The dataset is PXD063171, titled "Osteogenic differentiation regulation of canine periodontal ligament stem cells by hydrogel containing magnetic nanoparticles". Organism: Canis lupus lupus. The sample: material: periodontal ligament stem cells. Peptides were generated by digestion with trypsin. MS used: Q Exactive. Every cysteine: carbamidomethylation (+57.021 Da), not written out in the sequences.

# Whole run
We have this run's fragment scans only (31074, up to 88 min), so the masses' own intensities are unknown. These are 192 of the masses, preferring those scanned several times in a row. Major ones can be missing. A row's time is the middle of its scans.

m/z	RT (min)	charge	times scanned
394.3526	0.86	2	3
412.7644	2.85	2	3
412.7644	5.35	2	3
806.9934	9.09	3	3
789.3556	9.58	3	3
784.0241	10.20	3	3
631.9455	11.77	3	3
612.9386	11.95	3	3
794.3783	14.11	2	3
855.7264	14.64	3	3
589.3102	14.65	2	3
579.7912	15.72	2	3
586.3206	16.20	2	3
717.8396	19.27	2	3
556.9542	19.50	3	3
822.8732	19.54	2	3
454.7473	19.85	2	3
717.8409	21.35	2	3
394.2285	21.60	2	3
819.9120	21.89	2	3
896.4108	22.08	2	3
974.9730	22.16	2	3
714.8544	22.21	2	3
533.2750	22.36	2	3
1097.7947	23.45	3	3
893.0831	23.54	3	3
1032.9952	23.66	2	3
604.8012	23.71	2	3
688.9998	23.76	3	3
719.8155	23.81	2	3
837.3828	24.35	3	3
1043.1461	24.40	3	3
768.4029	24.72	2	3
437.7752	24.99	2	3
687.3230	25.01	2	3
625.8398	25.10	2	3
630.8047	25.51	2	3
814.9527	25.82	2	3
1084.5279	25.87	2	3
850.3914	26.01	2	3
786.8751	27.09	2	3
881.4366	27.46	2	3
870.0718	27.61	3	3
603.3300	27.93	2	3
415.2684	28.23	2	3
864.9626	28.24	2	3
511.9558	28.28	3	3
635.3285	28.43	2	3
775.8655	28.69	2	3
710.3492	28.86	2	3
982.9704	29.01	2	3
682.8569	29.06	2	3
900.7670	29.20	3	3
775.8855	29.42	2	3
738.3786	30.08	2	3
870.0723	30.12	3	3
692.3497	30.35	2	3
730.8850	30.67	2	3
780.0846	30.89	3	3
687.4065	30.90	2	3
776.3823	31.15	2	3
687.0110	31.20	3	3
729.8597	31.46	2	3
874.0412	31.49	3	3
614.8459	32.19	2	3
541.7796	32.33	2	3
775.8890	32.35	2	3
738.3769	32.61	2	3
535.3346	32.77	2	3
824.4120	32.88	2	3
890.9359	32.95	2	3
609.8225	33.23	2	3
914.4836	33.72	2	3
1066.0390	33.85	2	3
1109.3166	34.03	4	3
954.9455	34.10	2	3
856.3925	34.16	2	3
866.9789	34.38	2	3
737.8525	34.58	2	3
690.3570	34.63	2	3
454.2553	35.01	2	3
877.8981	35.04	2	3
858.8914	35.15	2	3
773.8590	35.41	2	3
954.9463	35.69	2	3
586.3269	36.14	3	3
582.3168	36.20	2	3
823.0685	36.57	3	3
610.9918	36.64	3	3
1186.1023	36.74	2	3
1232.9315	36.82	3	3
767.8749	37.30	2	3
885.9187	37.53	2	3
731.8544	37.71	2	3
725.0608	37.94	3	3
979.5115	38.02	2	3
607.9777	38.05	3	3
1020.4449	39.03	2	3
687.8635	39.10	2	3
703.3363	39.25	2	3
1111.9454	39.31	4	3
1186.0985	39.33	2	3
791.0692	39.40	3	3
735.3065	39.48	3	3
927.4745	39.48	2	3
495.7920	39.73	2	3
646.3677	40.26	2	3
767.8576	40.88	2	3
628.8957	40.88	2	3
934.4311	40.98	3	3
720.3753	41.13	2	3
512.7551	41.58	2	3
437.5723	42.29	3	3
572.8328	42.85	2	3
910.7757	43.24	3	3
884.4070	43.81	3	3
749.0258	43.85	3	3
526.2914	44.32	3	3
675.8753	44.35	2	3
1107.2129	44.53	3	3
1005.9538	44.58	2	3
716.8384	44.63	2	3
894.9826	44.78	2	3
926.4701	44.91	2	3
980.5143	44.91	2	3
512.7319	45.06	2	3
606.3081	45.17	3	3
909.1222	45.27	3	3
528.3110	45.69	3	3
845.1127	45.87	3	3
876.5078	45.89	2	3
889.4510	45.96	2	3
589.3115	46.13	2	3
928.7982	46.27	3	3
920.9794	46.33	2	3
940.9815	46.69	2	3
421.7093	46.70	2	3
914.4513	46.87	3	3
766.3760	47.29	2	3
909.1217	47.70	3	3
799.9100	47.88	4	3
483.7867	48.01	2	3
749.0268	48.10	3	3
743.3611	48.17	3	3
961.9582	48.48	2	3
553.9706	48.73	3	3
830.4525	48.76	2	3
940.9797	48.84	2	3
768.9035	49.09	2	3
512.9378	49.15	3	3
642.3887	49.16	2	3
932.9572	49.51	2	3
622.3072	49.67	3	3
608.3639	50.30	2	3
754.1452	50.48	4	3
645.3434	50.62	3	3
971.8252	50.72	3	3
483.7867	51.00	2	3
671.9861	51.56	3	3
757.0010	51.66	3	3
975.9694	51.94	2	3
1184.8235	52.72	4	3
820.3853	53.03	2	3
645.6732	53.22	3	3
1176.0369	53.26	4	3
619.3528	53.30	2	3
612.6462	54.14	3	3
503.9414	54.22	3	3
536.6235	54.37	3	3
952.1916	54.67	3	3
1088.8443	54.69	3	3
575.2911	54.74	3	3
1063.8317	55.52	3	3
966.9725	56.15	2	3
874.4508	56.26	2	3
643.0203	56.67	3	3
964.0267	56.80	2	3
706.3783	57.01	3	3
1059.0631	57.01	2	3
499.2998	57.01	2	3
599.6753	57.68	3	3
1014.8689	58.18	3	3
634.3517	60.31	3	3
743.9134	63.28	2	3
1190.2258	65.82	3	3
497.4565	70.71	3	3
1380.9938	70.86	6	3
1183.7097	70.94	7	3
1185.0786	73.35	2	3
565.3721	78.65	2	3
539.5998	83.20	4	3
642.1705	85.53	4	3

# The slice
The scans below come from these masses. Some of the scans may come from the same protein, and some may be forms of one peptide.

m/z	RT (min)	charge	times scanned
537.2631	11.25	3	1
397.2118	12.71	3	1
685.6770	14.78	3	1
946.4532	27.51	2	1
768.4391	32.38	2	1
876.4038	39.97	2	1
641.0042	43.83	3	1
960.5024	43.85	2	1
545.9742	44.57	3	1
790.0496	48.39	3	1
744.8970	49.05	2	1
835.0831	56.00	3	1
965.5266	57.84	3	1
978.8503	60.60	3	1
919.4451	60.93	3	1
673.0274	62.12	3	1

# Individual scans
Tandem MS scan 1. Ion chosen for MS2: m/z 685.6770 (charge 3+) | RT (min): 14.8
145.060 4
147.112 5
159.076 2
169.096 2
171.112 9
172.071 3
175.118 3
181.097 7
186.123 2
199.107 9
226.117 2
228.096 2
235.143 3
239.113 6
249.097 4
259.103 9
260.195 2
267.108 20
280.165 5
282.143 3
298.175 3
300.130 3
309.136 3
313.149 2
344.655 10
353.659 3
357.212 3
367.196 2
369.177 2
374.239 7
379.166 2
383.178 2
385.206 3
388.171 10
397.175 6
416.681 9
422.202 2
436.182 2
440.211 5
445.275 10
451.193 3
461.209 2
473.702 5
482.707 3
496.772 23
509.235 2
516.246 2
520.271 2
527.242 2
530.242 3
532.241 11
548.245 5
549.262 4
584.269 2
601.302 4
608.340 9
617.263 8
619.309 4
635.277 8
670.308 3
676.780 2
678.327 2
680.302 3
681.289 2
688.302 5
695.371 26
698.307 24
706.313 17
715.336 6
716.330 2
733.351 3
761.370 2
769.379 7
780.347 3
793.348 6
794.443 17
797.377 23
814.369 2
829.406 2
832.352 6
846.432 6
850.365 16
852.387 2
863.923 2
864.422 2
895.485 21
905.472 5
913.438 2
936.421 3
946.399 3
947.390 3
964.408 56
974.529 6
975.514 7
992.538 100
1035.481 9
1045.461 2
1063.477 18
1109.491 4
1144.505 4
Sequence: HEPPSSASGNVPTVSYANLK
How sure: very high
From: Discoidin domain-containing receptor 2 (DDR2, A0A8C0S5T8)
Peak identities: 145.060 -> internal SG; 147.112 -> y1; 159.076 -> internal SA; 171.112 -> internal PT-CO; 172.071 -> internal GN; 181.097 -> internal PT-H2O; 199.107 -> internal PT; 239.113 -> a2; 249.097 -> b2-H2O; 259.103 -> internal SGN; 260.195 -> y2; 267.108 -> b2; 280.165 -> internal VPT-H2O; 282.143 -> internal PPS; 298.175 -> internal VPT; 309.136 -> b6-H2O++; 344.655 -> b7-H2O++; 353.659 -> b7++; 357.212 -> y3-NH3; 369.177 -> internal PPSS; 374.239 -> y3; 385.206 -> internal PTVS; 388.171 -> b8-H2O++; 397.175 -> b8++; 416.681 -> b9-H2O++; 436.182 -> internal SYAN; 440.211 -> internal PPSSA; 445.275 -> y4; 461.209 -> b4; 473.702 -> b10-H2O++; 482.707 -> b10++; 496.772 -> y9++; 527.242 -> internal PPSSAS; 532.241 -> b11++; 548.245 -> b5; 608.340 -> y5; 617.263 -> b6-H2O; 619.309 -> internal PTVSYA; 635.277 -> b6; 688.302 -> b7-H2O; 695.371 -> y6; 706.313 -> b7; 715.336 -> b15-H2O++; 793.348 -> b8; 794.443 -> y7; 832.352 -> b9-H2O; 846.432 -> y17++; 850.365 -> b9; 895.485 -> y8; 946.399 -> b10-H2O; 947.390 -> b10-NH3; 964.408 -> b10; 974.529 -> y9-H2O; 975.514 -> y9-NH3; 992.538 -> y9; 1035.481 -> a11; 1045.461 -> b11-H2O; 1063.477 -> b11

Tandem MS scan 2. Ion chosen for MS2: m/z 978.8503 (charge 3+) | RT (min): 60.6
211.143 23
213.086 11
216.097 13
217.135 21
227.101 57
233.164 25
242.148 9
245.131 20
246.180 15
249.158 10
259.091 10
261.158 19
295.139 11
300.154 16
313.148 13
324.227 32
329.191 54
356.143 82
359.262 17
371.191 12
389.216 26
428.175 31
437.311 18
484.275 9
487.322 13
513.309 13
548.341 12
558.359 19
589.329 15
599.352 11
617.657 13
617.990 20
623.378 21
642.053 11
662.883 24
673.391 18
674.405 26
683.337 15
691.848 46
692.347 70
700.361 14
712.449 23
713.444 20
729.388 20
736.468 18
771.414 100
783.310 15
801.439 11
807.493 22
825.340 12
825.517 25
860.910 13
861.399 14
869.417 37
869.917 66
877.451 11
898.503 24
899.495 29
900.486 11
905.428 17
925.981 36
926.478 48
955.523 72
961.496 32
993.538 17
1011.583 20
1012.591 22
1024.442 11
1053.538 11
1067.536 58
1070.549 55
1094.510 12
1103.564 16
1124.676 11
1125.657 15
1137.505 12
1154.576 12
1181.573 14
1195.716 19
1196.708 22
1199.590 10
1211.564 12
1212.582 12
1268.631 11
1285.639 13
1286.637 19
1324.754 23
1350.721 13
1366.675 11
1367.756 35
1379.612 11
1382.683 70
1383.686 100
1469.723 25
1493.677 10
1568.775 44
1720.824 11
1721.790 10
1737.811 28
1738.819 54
Sequence: FLQPLLIGELAPEEPSQDGPQDAQLVK via the M+2 peak
How sure: very high
From: Fatty acid desaturase 3 (A0A8C0Z3P7)
Peak identities: 233.164 -> a2; 246.180 -> y2; 261.158 -> b2; 295.139 -> internal PSQ-H2O; 300.154 -> internal IGE; 313.148 -> internal PSQ; 324.227 -> internal PLL; 356.143 -> internal PEE; 359.262 -> y3; 371.191 -> internal GELA; 389.216 -> b3; 428.175 -> internal PSQD; 437.311 -> internal PLLI; 487.322 -> y4; 558.359 -> y5; 599.352 -> b5; 623.378 -> internal PLLIGE; 673.391 -> y6; 683.337 -> y13-NH3++; 691.848 -> y13++; 692.347 -> y13++ isotope; 712.449 -> b6; 801.439 -> y7; 825.517 -> b7; 860.910 -> y16-NH3++; 869.417 -> y16++; 869.917 -> y16++ isotope; 898.503 -> y8; 955.523 -> y9; 961.496 -> y18++; 1011.583 -> b9; 1012.591 -> b9 isotope; 1053.538 -> y10-NH3; 1070.549 -> y10; 1124.676 -> b10; 1181.573 -> y11-NH3; 1195.716 -> b11; 1268.631 -> y12-NH3; 1285.639 -> y12; 1286.637 -> y12 isotope; 1382.683 -> y13; 1383.686 -> y13 isotope; 1720.824 -> y16-NH3; 1737.811 -> y16; 1738.819 -> y16 isotope

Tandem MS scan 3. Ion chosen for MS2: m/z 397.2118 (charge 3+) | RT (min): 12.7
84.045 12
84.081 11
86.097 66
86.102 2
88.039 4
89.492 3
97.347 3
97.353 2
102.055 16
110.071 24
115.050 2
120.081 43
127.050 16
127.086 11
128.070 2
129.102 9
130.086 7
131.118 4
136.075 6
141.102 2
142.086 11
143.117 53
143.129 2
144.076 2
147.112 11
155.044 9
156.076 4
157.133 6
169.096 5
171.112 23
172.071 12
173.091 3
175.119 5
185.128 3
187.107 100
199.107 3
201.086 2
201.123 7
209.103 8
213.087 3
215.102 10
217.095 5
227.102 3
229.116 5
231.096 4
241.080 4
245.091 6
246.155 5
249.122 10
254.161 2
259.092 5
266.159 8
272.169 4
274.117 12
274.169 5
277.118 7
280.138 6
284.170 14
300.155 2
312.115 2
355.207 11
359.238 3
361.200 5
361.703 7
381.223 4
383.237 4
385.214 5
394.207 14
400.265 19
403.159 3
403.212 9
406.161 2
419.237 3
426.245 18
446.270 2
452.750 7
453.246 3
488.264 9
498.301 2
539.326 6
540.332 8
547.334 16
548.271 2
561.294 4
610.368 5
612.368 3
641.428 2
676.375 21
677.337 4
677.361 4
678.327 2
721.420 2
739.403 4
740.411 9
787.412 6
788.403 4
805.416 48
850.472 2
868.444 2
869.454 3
Sequence: DVAVEEFPRK
How sure: very high
From: Discoidin domain-containing receptor 2 (DDR2, A0A8C0S5T8)
Peak identities: 84.045 -> imm E-H2O; 84.081 -> imm K-NH3; 88.039 -> a1; 102.055 -> imm E; 120.081 -> imm F; 129.102 -> y1-H2O; 130.086 -> y1-NH3; 147.112 -> y1; 187.107 -> a2; 215.102 -> b2; 274.169 -> y4++; 300.155 -> internal AVE; 383.237 -> y3-NH3; 394.207 -> y6-H2O++; 400.265 -> y3; 403.212 -> y6++; 406.161 -> internal EEF; 452.750 -> y7++; 488.264 -> y8++; 547.334 -> y4; 676.375 -> y5; 787.412 -> y6-H2O; 805.416 -> y6
Probably mixed in: GNFEEALAAHK, 3+, precursor 396.20. Ions: 172.071 -> b2; 284.170 -> y2; 355.207 -> y3; 426.245 -> y4; 539.326 -> y5; 610.368 -> y6; 739.403 -> y7; 868.444 -> y8

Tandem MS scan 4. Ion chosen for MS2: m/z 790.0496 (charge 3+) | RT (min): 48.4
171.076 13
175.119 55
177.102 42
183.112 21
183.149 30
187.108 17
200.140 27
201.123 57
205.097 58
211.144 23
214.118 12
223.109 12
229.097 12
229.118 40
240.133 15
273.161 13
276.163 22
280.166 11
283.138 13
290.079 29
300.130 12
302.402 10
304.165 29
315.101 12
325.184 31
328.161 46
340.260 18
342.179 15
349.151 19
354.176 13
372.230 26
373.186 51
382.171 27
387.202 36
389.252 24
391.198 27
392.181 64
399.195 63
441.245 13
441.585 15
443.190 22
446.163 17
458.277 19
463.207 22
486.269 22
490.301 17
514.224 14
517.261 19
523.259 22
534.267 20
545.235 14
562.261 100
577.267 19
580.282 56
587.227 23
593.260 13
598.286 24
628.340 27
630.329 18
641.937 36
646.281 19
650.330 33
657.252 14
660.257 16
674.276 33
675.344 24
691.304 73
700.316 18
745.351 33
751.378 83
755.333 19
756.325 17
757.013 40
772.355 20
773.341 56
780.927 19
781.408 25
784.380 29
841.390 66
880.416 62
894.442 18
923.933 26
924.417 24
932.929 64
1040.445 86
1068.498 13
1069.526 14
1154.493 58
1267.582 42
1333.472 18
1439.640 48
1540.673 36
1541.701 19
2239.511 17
Sequence: GFVSLPLNTGDLNCETCTITR
How sure: very high
From: Transmembrane protein 126A (TMEM126A, A0A8C0MQU2)
Peak identities: 175.119 -> y1; 177.102 -> a2; 205.097 -> b2; 276.163 -> y2; 304.165 -> b3; 372.230 -> y3-NH3; 373.186 -> b4-H2O; 389.252 -> y3; 391.198 -> b4; 486.269 -> b5-H2O; 490.301 -> y4; 598.286 -> internal PLNTGD; 650.330 -> y5; 751.378 -> y6; 784.380 -> p-NH3+++; 880.416 -> y7; 923.933 -> y16-H2O++; 924.417 -> y16-NH3++; 932.929 -> y16++; 1040.445 -> y8; 1154.493 -> y9; 1267.582 -> y10; 1439.640 -> y12; 1540.673 -> y13

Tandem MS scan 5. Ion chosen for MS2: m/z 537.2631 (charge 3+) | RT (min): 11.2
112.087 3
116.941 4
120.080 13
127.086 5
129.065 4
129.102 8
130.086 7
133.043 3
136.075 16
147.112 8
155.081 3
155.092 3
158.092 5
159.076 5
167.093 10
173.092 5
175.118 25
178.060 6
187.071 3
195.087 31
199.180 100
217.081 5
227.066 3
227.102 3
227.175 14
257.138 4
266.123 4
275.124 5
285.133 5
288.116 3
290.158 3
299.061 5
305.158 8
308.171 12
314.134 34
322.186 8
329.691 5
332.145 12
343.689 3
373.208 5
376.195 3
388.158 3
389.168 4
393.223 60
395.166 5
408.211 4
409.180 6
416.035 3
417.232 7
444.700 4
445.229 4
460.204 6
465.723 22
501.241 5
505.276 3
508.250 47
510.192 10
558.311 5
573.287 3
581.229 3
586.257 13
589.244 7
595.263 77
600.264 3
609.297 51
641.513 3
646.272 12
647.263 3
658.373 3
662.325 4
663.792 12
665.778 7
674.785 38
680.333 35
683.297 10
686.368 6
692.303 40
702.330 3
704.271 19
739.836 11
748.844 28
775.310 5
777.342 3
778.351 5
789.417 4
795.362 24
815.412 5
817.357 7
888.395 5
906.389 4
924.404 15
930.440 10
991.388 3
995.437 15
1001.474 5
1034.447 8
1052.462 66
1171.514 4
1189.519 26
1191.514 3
Sequence: LIGHHGAEDATDAFR
How sure: very high
From: Fatty acid desaturase 3 (A0A8C0Z3P7)
Peak identities: 112.087 -> imm R-NH3; 120.080 -> imm F; 129.065 -> internal GA; 155.081 -> internal AT-H2O; 158.092 -> y1-NH3; 159.076 -> internal DA-CO; 167.093 -> internal GH-CO; 173.092 -> internal AT; 175.118 -> y1; 187.071 -> internal DA; 195.087 -> internal GH; 199.180 -> a2; 217.081 -> internal TD; 227.175 -> b2; 266.123 -> internal HGA; 275.124 -> internal HH; 288.116 -> internal DAT; 308.171 -> b6++; 322.186 -> y2; 332.145 -> internal GHH; 343.689 -> b7++; 376.195 -> y3-NH3; 389.168 -> internal GHHG; 393.223 -> y3; 395.166 -> internal HGAE; 408.211 -> b8++; 445.229 -> internal IGHH; 465.723 -> b9++; 501.241 -> b10++; 508.250 -> y4; 558.311 -> b5; 586.257 -> y11-H2O++; 595.263 -> y11++; 609.297 -> y5; 658.373 -> a7; 662.325 -> y6-H2O; 663.792 -> y12++; 680.333 -> y6; 683.297 -> y13-H2O++; 686.368 -> b7; 692.303 -> y13++; 739.836 -> y14-H2O++; 748.844 -> y14++; 795.362 -> y7; 815.412 -> b8; 906.389 -> y8-H2O; 924.404 -> y8; 930.440 -> b9; 995.437 -> y9; 1001.474 -> b10; 1034.447 -> y10-H2O; 1052.462 -> y10; 1171.514 -> y11-H2O; 1189.519 -> y11

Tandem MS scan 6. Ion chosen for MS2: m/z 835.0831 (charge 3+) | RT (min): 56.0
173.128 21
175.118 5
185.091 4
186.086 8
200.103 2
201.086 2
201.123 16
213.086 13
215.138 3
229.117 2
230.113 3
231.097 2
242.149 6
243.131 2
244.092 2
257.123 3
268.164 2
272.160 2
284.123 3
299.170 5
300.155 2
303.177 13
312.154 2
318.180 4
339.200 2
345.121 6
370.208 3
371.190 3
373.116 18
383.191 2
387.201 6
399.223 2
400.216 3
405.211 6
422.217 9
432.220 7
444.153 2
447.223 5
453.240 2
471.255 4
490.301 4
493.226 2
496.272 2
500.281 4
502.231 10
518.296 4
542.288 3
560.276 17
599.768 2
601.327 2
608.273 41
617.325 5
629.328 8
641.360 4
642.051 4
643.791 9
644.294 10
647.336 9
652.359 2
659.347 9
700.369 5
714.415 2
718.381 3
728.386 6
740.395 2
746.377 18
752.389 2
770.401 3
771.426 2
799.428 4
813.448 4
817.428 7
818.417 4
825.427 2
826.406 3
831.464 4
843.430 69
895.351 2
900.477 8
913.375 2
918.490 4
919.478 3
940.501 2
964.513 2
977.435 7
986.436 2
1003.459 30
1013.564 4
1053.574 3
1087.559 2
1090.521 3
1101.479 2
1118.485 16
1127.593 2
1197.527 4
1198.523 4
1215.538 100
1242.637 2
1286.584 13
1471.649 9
Sequence: SLFGLEVATLGQAPDCPSVQEQR via the M+1 peak
How sure: very high
From: Glycosylated lysosomal membrane protein (GLMP, A0A8C0TAQ6)
Peak identities: 173.128 -> a2; 175.118 -> y1; 185.091 -> internal PS; 186.086 -> internal GQ; 200.103 -> internal QA; 201.123 -> b2; 213.086 -> internal PD; 215.138 -> internal TL; 229.117 -> internal EV; 243.131 -> internal LE; 257.123 -> internal GQA; 272.160 -> internal VAT; 284.123 -> internal APD; 299.170 -> internal LGQ; 300.155 -> internal GLE; 303.177 -> y2; 318.180 -> internal LFG; 345.121 -> internal CPS; 370.208 -> internal LGQA; 373.116 -> internal PDC; 387.201 -> b4-H2O; 399.223 -> internal GLEV; 400.216 -> internal TLGQ; 405.211 -> b4; 422.217 -> y7++; 432.220 -> y3; 444.153 -> internal APDC; 447.223 -> internal FGLE; 490.301 -> a5; 493.226 -> y8-H2O++; 500.281 -> b5-H2O; 502.231 -> y8++; 518.296 -> b5; 560.276 -> y4; 608.273 -> y10++; 629.328 -> b6-H2O; 643.791 -> y11++; 644.294 -> y11++ isotope; 647.336 -> b6; 659.347 -> y5; 746.377 -> y6; 799.428 -> b8-H2O; 826.406 -> y7-NH3; 843.430 -> y7; 900.477 -> b9-H2O; 918.490 -> b9; 986.436 -> y8-NH3; 1003.459 -> y8; 1013.564 -> b10-H2O; 1118.485 -> y9; 1197.527 -> y10-H2O; 1198.523 -> y10-H2O isotope; 1215.538 -> y10; 1286.584 -> y11; 1471.649 -> y13

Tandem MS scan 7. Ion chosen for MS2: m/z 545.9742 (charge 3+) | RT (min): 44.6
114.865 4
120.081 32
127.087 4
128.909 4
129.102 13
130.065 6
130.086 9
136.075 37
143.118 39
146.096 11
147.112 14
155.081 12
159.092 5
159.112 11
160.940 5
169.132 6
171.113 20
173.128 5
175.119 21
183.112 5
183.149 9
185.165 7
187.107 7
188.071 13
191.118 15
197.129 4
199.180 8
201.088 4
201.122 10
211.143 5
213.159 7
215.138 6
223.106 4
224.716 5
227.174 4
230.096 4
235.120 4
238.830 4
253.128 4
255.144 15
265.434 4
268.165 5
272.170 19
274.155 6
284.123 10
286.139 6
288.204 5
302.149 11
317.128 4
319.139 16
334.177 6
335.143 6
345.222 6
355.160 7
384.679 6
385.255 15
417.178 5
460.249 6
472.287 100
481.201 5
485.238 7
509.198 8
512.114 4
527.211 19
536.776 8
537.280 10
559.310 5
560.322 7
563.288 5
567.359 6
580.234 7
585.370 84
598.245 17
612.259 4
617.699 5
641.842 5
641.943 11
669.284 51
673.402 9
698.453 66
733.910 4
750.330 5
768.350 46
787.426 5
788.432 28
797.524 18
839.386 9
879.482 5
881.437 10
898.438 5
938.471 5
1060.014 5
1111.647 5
Sequence: AVPGEAGDAAVLLSLPR
How sure: very high
From: Regulator of microtubule dynamics protein 3 (RMDN3, A0A8C0Z794)
Peak identities: 127.087 -> internal PG-CO; 143.118 -> a2; 155.081 -> internal PG; 169.132 -> internal VP-CO; 171.113 -> b2; 173.128 -> internal LS-CO; 175.119 -> y1; 183.112 -> internal LS-H2O; 183.149 -> internal LP-CO; 185.165 -> internal VL-CO; 197.129 -> internal VP; 199.180 -> internal LL-CO; 201.088 -> internal EA; 201.122 -> internal LS; 211.143 -> internal LP; 213.159 -> internal VL; 227.174 -> internal LL; 255.144 -> y2-NH3; 268.165 -> b3; 272.170 -> y2; 284.123 -> internal PGE; 355.160 -> internal PGEA; 385.255 -> y3; 472.287 -> y4; 527.211 -> internal PGEAGD; 567.359 -> y5-H2O; 585.370 -> y5; 698.453 -> y6; 768.350 -> b9; 797.524 -> y7; 839.386 -> b10; 1111.647 -> y11

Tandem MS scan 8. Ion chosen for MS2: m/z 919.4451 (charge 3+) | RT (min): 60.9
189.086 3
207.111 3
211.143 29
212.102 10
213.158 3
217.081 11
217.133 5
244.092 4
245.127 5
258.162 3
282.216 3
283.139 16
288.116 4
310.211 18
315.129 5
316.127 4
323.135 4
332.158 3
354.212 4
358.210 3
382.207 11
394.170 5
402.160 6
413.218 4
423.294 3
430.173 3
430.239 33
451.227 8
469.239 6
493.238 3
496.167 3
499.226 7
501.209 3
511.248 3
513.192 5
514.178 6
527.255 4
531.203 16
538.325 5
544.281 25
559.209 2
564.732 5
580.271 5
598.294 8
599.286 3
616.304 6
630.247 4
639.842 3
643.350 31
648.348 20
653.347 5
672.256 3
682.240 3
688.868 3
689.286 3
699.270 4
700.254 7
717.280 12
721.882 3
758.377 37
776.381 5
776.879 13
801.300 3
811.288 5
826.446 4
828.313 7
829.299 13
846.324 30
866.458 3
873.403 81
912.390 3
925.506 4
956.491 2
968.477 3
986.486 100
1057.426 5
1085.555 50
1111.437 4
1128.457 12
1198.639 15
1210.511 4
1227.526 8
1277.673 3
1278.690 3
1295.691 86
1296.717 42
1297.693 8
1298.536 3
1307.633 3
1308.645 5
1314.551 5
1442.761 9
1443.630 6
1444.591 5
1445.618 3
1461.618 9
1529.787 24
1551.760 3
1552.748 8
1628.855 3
Sequence: SEANEWEPNAVSFPLVLDDVNPSAR
How sure: very high
From: Discoidin domain-containing receptor 2 (DDR2, A0A8C0S5T8)
Peak identities: 189.086 -> a2; 207.111 -> y4-NH3++; 211.143 -> internal PL; 212.102 -> internal PN; 213.158 -> internal LV; 217.081 -> b2; 217.133 -> internal FP-CO; 244.092 -> internal NE; 245.127 -> internal FP; 283.139 -> internal PNA; 288.116 -> b3; 310.211 -> internal PLV; 315.129 -> internal EAN; 316.127 -> internal EW; 332.158 -> internal SFP; 358.210 -> internal FPL; 382.207 -> internal PNAV; 402.160 -> b4; 423.294 -> internal PLVL; 430.173 -> internal NEW; 430.239 -> y4; 469.239 -> internal PNAVS; 501.209 -> internal ANEW; 513.192 -> b5-H2O; 514.178 -> b5-NH3; 527.255 -> y5-NH3; 531.203 -> b5; 538.325 -> internal PLVLD; 544.281 -> y5; 559.209 -> internal NEWE; 616.304 -> internal PNAVSF; 639.842 -> y12-NH3++; 643.350 -> y6; 648.348 -> y12++; 653.347 -> internal PLVLDD; 689.286 -> a6; 699.270 -> b6-H2O; 700.254 -> b6-NH3; 717.280 -> b6; 721.882 -> y13++; 758.377 -> y7; 828.313 -> b7-H2O; 829.299 -> b7-NH3; 846.324 -> b7; 873.403 -> y8; 968.477 -> y9-H2O; 986.486 -> y9; 1057.426 -> b9; 1085.555 -> y10; 1111.437 -> b10-NH3; 1128.457 -> b10; 1198.639 -> y11; 1227.526 -> b11; 1277.673 -> y12-H2O; 1295.691 -> y12; 1314.551 -> b12; 1442.761 -> y13; 1444.591 -> b13-NH3; 1461.618 -> b13; 1529.787 -> y14; 1628.855 -> y15

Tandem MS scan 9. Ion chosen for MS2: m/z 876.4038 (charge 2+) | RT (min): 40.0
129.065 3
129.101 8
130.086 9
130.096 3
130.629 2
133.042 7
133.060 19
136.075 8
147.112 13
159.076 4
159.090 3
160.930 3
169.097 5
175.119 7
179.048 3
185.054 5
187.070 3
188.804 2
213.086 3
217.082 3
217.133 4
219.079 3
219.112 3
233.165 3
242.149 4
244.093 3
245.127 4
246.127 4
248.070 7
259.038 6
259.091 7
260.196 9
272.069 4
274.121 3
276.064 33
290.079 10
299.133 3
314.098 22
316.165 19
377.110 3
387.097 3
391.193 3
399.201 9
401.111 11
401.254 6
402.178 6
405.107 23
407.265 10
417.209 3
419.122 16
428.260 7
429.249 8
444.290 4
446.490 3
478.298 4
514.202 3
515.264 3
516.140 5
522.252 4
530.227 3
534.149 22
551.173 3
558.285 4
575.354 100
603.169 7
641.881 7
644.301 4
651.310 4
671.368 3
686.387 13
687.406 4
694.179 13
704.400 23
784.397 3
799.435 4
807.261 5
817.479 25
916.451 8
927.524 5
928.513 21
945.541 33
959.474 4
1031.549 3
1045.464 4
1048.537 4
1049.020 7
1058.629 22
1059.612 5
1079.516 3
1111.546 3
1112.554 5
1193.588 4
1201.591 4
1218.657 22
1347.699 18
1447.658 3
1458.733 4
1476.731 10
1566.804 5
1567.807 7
Sequence: DCEECIQLEPAFIK
How sure: very high
From: Stress-induced-phosphoprotein 1 (STIP1, A0A8C0SPC5)
Peak identities: 129.101 -> y1-H2O; 130.086 -> y1-NH3; 133.042 -> imm C(cam); 147.112 -> y1; 169.097 -> internal PA; 219.112 -> internal AF; 242.149 -> internal IQ; 246.127 -> internal CI-CO; 248.070 -> a2; 259.091 -> internal EE; 260.196 -> y2; 272.069 -> internal CE-H2O; 274.121 -> internal CI; 276.064 -> b2; 290.079 -> internal CE; 316.165 -> internal PAF; 377.110 -> a3; 387.097 -> b3-H2O; 401.111 -> internal CEE-H2O; 402.178 -> internal CIQ; 405.107 -> b3; 407.265 -> y3; 419.122 -> internal CEE; 429.249 -> internal PAFI; 478.298 -> y4; 515.264 -> internal CIQL; 516.140 -> b4-H2O; 534.149 -> b4; 575.354 -> y5; 686.387 -> y6-H2O; 694.179 -> b5; 704.400 -> y6; 807.261 -> b6; 817.479 -> y7; 927.524 -> y8-H2O; 928.513 -> y8-NH3; 945.541 -> y8; 1058.629 -> y9; 1218.657 -> y10; 1347.699 -> y11; 1458.733 -> y12-H2O; 1476.731 -> y12

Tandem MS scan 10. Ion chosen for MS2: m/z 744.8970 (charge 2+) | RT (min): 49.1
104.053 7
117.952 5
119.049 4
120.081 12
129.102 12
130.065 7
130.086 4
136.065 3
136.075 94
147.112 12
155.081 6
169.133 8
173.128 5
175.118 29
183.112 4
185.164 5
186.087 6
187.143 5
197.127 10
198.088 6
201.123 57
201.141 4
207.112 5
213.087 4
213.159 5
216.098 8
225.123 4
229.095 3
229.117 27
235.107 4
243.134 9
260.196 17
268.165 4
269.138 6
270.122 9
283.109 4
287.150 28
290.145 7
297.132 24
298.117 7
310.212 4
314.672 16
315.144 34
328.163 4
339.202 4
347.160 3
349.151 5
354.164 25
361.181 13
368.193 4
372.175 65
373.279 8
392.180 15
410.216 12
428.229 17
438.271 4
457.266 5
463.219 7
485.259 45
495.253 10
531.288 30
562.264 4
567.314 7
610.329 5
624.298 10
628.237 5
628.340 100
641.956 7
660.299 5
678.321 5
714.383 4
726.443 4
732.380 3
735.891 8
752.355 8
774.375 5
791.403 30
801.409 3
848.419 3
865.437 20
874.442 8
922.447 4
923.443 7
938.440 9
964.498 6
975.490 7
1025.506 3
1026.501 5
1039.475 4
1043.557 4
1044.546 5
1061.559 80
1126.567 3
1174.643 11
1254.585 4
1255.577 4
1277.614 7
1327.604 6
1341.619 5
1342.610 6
Sequence: QWIPVLQEFSNK
How sure: very high
From: Integrin alpha FG-GAP repeat containing 1 (ITFG1, A0A8C0N6C9)
Peak identities: 120.081 -> imm F; 129.102 -> y1-H2O; 130.086 -> y1-NH3; 147.112 -> y1; 287.150 -> a2; 297.132 -> b2-H2O; 298.117 -> b2-NH3; 310.212 -> internal IPV; 315.144 -> b2; 349.151 -> internal FSN; 410.216 -> b3-H2O; 428.229 -> b3; 438.271 -> internal PVLQ; 495.253 -> y4; 531.288 -> y9++; 567.314 -> internal PVLQE; 624.298 -> y5; 714.383 -> internal PVLQEF; 735.891 -> p-H2O++; 752.355 -> y6; 848.419 -> y7-NH3; 865.437 -> y7; 964.498 -> y8; 1043.557 -> y9-H2O; 1061.559 -> y9; 1174.643 -> y10
Probably mixed in: DLYANNVLSGGTTMYPGIADR, 3+, precursor 743.36. Ions: 175.118 -> y1; 229.117 -> b2; 290.145 -> y2; 361.181 -> y3; 392.180 -> b3; 463.219 -> b4; 628.340 -> y6; 791.403 -> y7; 922.447 -> y8

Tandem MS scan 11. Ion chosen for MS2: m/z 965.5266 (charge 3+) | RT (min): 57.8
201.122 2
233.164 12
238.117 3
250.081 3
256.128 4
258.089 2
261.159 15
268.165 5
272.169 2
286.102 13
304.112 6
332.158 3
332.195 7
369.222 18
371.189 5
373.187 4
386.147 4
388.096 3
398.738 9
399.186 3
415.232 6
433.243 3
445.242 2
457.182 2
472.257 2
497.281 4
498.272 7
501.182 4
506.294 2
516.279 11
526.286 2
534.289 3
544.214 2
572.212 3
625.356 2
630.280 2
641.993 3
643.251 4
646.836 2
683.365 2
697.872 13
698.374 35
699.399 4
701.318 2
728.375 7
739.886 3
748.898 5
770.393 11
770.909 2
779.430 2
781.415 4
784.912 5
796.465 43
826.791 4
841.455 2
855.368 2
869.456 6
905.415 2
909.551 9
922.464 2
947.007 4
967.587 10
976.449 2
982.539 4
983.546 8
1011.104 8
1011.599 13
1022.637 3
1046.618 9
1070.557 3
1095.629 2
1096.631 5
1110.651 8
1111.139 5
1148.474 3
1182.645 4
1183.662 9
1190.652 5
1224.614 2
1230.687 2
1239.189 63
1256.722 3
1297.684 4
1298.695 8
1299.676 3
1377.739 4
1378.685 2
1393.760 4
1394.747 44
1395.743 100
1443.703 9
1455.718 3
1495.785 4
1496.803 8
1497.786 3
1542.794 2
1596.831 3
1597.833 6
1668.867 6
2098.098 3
Sequence: ESSLPCQASPLRPTLAYLLPQSPIVR via the M+1 peak
How sure: high
From: Glycosylated lysosomal membrane protein (GLMP, A0A8C0TAQ6)
Peak identities: 238.117 -> internal ASP-H2O; 256.128 -> internal ASP; 286.102 -> b3-H2O; 304.112 -> b3; 386.147 -> internal PCQ; 398.738 -> y7++; 399.186 -> b4-H2O; 779.430 -> y7-NH3; 796.465 -> y7; 855.368 -> b8-H2O; 909.551 -> y8; 967.587 -> y17++; 1011.104 -> y18++; 1011.599 -> y18++ isotope; 1022.637 -> y9; 1046.618 -> y19++; 1110.651 -> y20++; 1190.652 -> y21++; 1230.687 -> y22-NH3++; 1239.189 -> y22++; 1256.722 -> y11; 2098.098 -> b19

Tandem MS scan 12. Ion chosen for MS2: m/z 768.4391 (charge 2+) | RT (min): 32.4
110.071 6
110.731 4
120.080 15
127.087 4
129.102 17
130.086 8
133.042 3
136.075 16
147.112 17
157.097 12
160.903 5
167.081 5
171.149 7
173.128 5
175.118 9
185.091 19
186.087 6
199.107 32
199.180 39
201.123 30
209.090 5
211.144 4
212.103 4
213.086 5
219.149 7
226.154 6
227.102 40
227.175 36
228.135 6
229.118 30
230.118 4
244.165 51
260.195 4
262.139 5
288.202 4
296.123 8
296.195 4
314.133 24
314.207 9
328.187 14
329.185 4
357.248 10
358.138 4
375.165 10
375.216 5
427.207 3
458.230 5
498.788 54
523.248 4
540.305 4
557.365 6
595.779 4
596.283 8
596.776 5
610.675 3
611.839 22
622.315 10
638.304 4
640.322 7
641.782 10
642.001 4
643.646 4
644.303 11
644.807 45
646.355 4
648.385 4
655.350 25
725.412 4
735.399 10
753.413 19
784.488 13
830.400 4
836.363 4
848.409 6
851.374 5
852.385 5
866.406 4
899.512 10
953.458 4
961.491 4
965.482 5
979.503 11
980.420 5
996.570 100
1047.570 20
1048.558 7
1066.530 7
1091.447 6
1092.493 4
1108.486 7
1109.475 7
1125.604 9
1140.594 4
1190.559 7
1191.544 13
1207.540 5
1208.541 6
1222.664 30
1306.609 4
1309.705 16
Sequence: LLSPEPDGGLTVLPK
How sure: very high
From: Glycosylated lysosomal membrane protein (GLMP, A0A8C0TAQ6)
Peak identities: 129.102 -> y1-H2O; 130.086 -> y1-NH3; 147.112 -> y1; 157.097 -> internal SP-CO; 167.081 -> internal SP-H2O; 173.128 -> internal LS-CO; 185.091 -> internal SP; 199.107 -> internal PE-CO; 199.180 -> a2; 201.123 -> internal LS; 209.090 -> internal PE-H2O; 211.144 -> internal LP; 213.086 -> internal PD; 226.154 -> y2-H2O; 227.102 -> internal PE; 227.175 -> b2; 228.135 -> internal GGL; 244.165 -> y2; 296.123 -> internal SPE-H2O; 296.195 -> b3-H2O; 314.133 -> internal SPE; 314.207 -> b3; 357.248 -> y3; 498.788 -> y10++; 540.305 -> b5; 557.365 -> y5; 611.839 -> y12++; 646.355 -> y13-H2O++; 655.350 -> y13++; 784.488 -> y8; 848.409 -> b9-H2O; 899.512 -> y9; 961.491 -> b10-H2O; 979.503 -> b10; 996.570 -> y10; 1125.604 -> y11; 1222.664 -> y12; 1309.705 -> y13

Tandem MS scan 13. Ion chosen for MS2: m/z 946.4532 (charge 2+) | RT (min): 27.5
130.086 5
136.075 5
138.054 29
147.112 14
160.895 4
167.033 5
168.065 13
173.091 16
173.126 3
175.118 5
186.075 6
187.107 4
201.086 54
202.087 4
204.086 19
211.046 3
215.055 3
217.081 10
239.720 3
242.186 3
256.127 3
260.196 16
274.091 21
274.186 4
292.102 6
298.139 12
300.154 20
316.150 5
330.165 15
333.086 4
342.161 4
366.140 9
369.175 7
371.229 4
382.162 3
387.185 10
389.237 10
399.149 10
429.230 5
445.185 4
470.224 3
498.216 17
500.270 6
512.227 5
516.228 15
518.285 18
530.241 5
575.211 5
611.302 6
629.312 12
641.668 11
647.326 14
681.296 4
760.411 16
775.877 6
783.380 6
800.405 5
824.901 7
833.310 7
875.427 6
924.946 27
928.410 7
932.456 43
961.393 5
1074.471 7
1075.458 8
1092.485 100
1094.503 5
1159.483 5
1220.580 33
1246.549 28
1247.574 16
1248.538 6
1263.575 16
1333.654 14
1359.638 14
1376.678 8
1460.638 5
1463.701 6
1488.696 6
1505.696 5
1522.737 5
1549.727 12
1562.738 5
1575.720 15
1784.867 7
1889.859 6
Sequence: AEVSELK[+43.0058]CGDLEEELK
How sure: high
From: Ras-related protein SEC4 (TPM4, A0A8I3Q4E9)
Peak identities: 130.086 -> y1-NH3; 147.112 -> y1; 173.091 -> a2; 187.107 -> internal VS; 201.086 -> b2; 202.087 -> b2 isotope; 217.081 -> internal SE; 242.186 -> y2-H2O; 260.196 -> y2; 298.139 -> internal EVS-H2O; 300.154 -> b3; 316.150 -> internal EVS; 330.165 -> internal SEL; 333.086 -> internal CGD; 369.175 -> b4-H2O; 371.229 -> y3-H2O; 387.185 -> b4; 389.237 -> y3; 429.230 -> internal VSEL; 498.216 -> b5-H2O; 500.270 -> y4-H2O; 516.228 -> b5; 518.285 -> y4; 611.302 -> b6-H2O; 629.312 -> b6; 647.326 -> y5; 760.411 -> y6; 783.380 -> b7-NH3; 800.405 -> b7; 875.427 -> y7; 932.456 -> y8; 1074.471 -> y9-H2O; 1075.458 -> y9-NH3; 1092.485 -> y9; 1246.549 -> y10-NH3; 1263.575 -> y10; 1359.638 -> y11-NH3; 1376.678 -> y11; 1488.696 -> y12-NH3; 1505.696 -> y12; 1575.720 -> y13-NH3

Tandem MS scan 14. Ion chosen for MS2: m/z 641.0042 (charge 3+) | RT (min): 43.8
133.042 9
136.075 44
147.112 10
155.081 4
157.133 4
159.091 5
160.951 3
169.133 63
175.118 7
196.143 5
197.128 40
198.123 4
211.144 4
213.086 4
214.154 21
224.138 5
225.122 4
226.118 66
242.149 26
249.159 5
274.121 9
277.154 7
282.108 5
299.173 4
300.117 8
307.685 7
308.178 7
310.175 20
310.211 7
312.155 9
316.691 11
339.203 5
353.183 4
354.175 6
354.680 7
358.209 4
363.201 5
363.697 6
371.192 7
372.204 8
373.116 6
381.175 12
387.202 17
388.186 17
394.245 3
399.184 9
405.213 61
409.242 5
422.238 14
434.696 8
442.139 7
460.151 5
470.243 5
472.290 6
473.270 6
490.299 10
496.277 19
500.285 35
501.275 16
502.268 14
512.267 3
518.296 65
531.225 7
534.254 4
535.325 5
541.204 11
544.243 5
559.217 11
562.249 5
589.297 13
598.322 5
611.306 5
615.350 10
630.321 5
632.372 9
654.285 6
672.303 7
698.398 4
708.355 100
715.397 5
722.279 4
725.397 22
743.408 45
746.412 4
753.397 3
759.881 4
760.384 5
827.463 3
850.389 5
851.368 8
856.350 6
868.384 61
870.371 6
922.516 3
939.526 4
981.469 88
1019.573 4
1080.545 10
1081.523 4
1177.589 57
Sequence: QIYLPQPVICPDSVYK via the M+1 peak
How sure: very high
From: Discoidin domain-containing receptor 2 (DDR2, A0A8C0S5T8)
Peak identities: 133.042 -> imm C(cam); 136.075 -> imm Y; 147.112 -> y1; 169.133 -> internal PV-CO; 197.128 -> internal PV; 198.123 -> internal PQ-CO; 211.144 -> internal LP; 213.086 -> internal PD; 214.154 -> a2; 224.138 -> b2-H2O; 225.122 -> b2-NH3; 226.118 -> internal PQ; 242.149 -> b2; 249.159 -> internal IY-CO; 274.121 -> internal IC; 277.154 -> internal IY; 282.108 -> internal PDS-H2O; 300.117 -> internal PDS; 310.175 -> y2; 310.211 -> internal PVI; 339.203 -> internal LPQ; 354.680 -> y6++; 373.116 -> internal CPD; 387.202 -> b3-H2O; 388.186 -> b3-NH3; 399.184 -> internal PDSV; 405.213 -> b3; 409.242 -> y3; 422.238 -> internal PQPV; 434.696 -> y7++; 460.151 -> internal CPDS; 470.243 -> internal PVIC; 490.299 -> a4; 496.277 -> y4; 500.285 -> b4-H2O; 501.275 -> b4-NH3; 502.268 -> internal YLPQ; 518.296 -> b4; 535.325 -> internal PQPVI; 562.249 -> internal PDSVY; 589.297 -> y10++; 598.322 -> b5-NH3; 611.306 -> y5; 615.350 -> b5; 708.355 -> y6; 725.397 -> b6-H2O; 743.408 -> b6; 868.384 -> y7; 939.526 -> b8; 981.469 -> y8; 1080.545 -> y9; 1177.589 -> y10

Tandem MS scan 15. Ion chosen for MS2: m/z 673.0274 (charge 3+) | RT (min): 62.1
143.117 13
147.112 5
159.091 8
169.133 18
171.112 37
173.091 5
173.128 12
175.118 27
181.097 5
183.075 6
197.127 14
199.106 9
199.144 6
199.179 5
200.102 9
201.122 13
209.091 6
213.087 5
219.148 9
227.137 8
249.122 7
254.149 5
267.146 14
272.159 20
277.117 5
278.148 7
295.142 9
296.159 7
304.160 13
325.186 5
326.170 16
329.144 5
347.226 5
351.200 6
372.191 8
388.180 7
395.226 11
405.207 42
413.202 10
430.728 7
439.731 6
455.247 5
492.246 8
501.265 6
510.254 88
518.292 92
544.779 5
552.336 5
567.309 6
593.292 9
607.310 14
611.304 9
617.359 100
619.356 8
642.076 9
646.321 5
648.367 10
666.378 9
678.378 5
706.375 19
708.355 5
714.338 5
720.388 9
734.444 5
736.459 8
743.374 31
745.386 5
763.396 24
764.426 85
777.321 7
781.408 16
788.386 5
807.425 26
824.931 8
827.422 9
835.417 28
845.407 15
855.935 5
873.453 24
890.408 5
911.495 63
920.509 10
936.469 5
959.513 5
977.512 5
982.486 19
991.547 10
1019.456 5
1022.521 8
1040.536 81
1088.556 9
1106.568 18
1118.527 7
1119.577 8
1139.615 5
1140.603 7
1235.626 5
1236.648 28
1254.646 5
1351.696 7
Sequence: VATPPTVDPVEFFVLTER
How sure: very high
From: Small ribosomal subunit protein mS26 (MRPS26, A0A8P0SBT1)
Peak identities: 143.117 -> a2; 169.133 -> internal PV-CO; 171.112 -> b2; 173.091 -> internal AT; 173.128 -> internal TV-CO; 175.118 -> y1; 181.097 -> internal TP-H2O; 197.127 -> internal PV; 199.106 -> internal TP; 201.122 -> internal TV; 213.087 -> internal DP; 249.122 -> internal EF-CO; 254.149 -> b3-H2O; 267.146 -> internal FF-CO; 272.159 -> b3; 277.117 -> internal EF; 278.148 -> internal TPP-H2O; 295.142 -> internal FF; 296.159 -> internal TPP; 304.160 -> y2; 326.170 -> internal PVE; 351.200 -> b4-H2O; 388.180 -> y3-NH3; 395.226 -> internal PPTV; 405.207 -> y3; 413.202 -> internal PTVD; 501.265 -> y4-NH3; 510.254 -> internal PPTVD; 518.292 -> y4; 567.309 -> b6; 607.310 -> internal PPTVDP; 617.359 -> y5; 648.367 -> b7-H2O; 666.378 -> b7; 763.396 -> b8-H2O; 764.426 -> y6; 781.408 -> b8; 824.931 -> y14++; 873.453 -> y15++; 911.495 -> y7; 1022.521 -> y8-H2O; 1040.536 -> y8; 1088.556 -> b11-H2O; 1106.568 -> b11; 1139.615 -> y9; 1235.626 -> b12-H2O; 1236.648 -> y10

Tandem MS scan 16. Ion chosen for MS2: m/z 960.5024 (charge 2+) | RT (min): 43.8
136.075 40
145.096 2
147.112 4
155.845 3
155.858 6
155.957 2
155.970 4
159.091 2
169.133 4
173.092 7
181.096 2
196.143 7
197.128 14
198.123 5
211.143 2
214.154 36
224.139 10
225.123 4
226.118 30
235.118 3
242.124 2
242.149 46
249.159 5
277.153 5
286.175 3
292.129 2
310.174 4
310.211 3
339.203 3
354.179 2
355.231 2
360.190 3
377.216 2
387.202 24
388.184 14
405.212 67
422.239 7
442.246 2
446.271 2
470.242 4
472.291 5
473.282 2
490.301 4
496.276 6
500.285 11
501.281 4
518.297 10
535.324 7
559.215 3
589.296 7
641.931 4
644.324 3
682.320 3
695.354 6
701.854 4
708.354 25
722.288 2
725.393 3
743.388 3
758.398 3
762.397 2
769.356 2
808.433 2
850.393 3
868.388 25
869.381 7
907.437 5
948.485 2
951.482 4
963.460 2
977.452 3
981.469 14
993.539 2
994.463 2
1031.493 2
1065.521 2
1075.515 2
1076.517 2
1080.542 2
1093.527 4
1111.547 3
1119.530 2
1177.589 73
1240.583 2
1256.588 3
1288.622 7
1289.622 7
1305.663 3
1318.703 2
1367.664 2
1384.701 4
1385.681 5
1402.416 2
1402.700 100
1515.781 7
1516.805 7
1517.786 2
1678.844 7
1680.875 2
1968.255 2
Sequence: QIYLPQPVICPDSVYK
How sure: very high
From: Discoidin domain-containing receptor 2 (DDR2, A0A8C0S5T8)
Peak identities: 136.075 -> imm Y; 147.112 -> y1; 169.133 -> internal PV-CO; 197.128 -> internal PV; 198.123 -> internal PQ-CO; 211.143 -> internal LP; 214.154 -> a2; 224.139 -> b2-H2O; 225.123 -> b2-NH3; 226.118 -> internal PQ; 242.149 -> b2; 249.159 -> internal IY-CO; 277.153 -> internal IY; 310.174 -> y2; 310.211 -> internal PVI; 339.203 -> internal LPQ; 377.216 -> a3; 387.202 -> b3-H2O; 388.184 -> b3-NH3; 405.212 -> b3; 422.239 -> internal PQPV; 470.242 -> internal PVIC; 490.301 -> a4; 496.276 -> y4; 500.285 -> b4-H2O; 518.297 -> b4; 535.324 -> internal PQPVI; 589.296 -> y10++; 644.324 -> y11-H2O++; 682.320 -> internal PVICPD; 695.354 -> internal PQPVIC; 701.854 -> y12++; 708.354 -> y6; 725.393 -> b6-H2O; 758.398 -> y13++; 868.388 -> y7; 951.482 -> p-H2O++; 963.460 -> y8-H2O; 981.469 -> y8; 1080.542 -> y9; 1177.589 -> y10; 1288.622 -> y11-NH3; 1289.622 -> y11-NH3 isotope; 1305.663 -> y11; 1384.701 -> y12-H2O; 1385.681 -> y12-NH3; 1402.700 -> y12; 1515.781 -> y13; 1678.844 -> y14

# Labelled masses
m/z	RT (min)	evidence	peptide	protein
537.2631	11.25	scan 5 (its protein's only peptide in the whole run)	LIGHHGAEDATDAFR	Fatty acid desaturase 3 (A0A8C0Z3P7) (rests on one peptide)
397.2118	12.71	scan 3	DVAVEEFPRK	DDR2
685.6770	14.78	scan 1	HEPPSSASGNVPTVSYANLK	DDR2
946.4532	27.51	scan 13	AEVSELK[+43.0058]CGDLEEELK	TPM4
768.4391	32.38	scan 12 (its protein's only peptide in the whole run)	LLSPEPDGGLTVLPK	GLMP (rests on one peptide)
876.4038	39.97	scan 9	DCEECIQLEPAFIK	STIP1
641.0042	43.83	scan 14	QIYLPQPVICPDSVYK via the M+1 peak	DDR2
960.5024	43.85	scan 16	QIYLPQPVICPDSVYK	DDR2
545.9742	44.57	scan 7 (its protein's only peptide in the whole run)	AVPGEAGDAAVLLSLPR	RMDN3 (rests on one peptide)
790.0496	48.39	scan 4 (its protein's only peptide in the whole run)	GFVSLPLNTGDLNCETCTITR	TMEM126A (rests on one peptide)
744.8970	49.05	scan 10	QWIPVLQEFSNK	ITFG1
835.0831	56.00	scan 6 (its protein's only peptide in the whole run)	SLFGLEVATLGQAPDCPSVQEQR via the M+1 peak	GLMP (rests on one peptide)
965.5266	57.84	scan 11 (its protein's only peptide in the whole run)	ESSLPCQASPLRPTLAYLLPQSPIVR via the M+1 peak	GLMP (rests on one peptide)
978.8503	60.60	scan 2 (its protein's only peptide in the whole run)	FLQPLLIGELAPEEPSQDGPQDAQLVK via the M+2 peak	Fatty acid desaturase 3 (A0A8C0Z3P7) (rests on one peptide)
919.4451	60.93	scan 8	SEANEWEPNAVSFPLVLDDVNPSAR	DDR2
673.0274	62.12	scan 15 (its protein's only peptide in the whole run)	VATPPTVDPVEFFVLTER	MRPS26 (rests on one peptide)

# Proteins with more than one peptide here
- Scans 1, 3, 8, 14 and 16: 4 peptides of Discoidin domain-containing receptor 2 (DDR2, A0A8C0S5T8). These scans cover residues 365-389, 609-618, 726-745 and 868-883 of its 912 residues.
- Scans 2 and 5: 2 peptides of Fatty acid desaturase 3 (A0A8C0Z3P7). These scans cover residues 120-134 and 146-172 of its 504 residues.
- Scans 6, 11 and 12: 3 peptides of Glycosylated lysosomal membrane protein (GLMP, A0A8C0TAQ6). These scans cover residues 99-113, 232-254 and 295-320 of its 406 residues.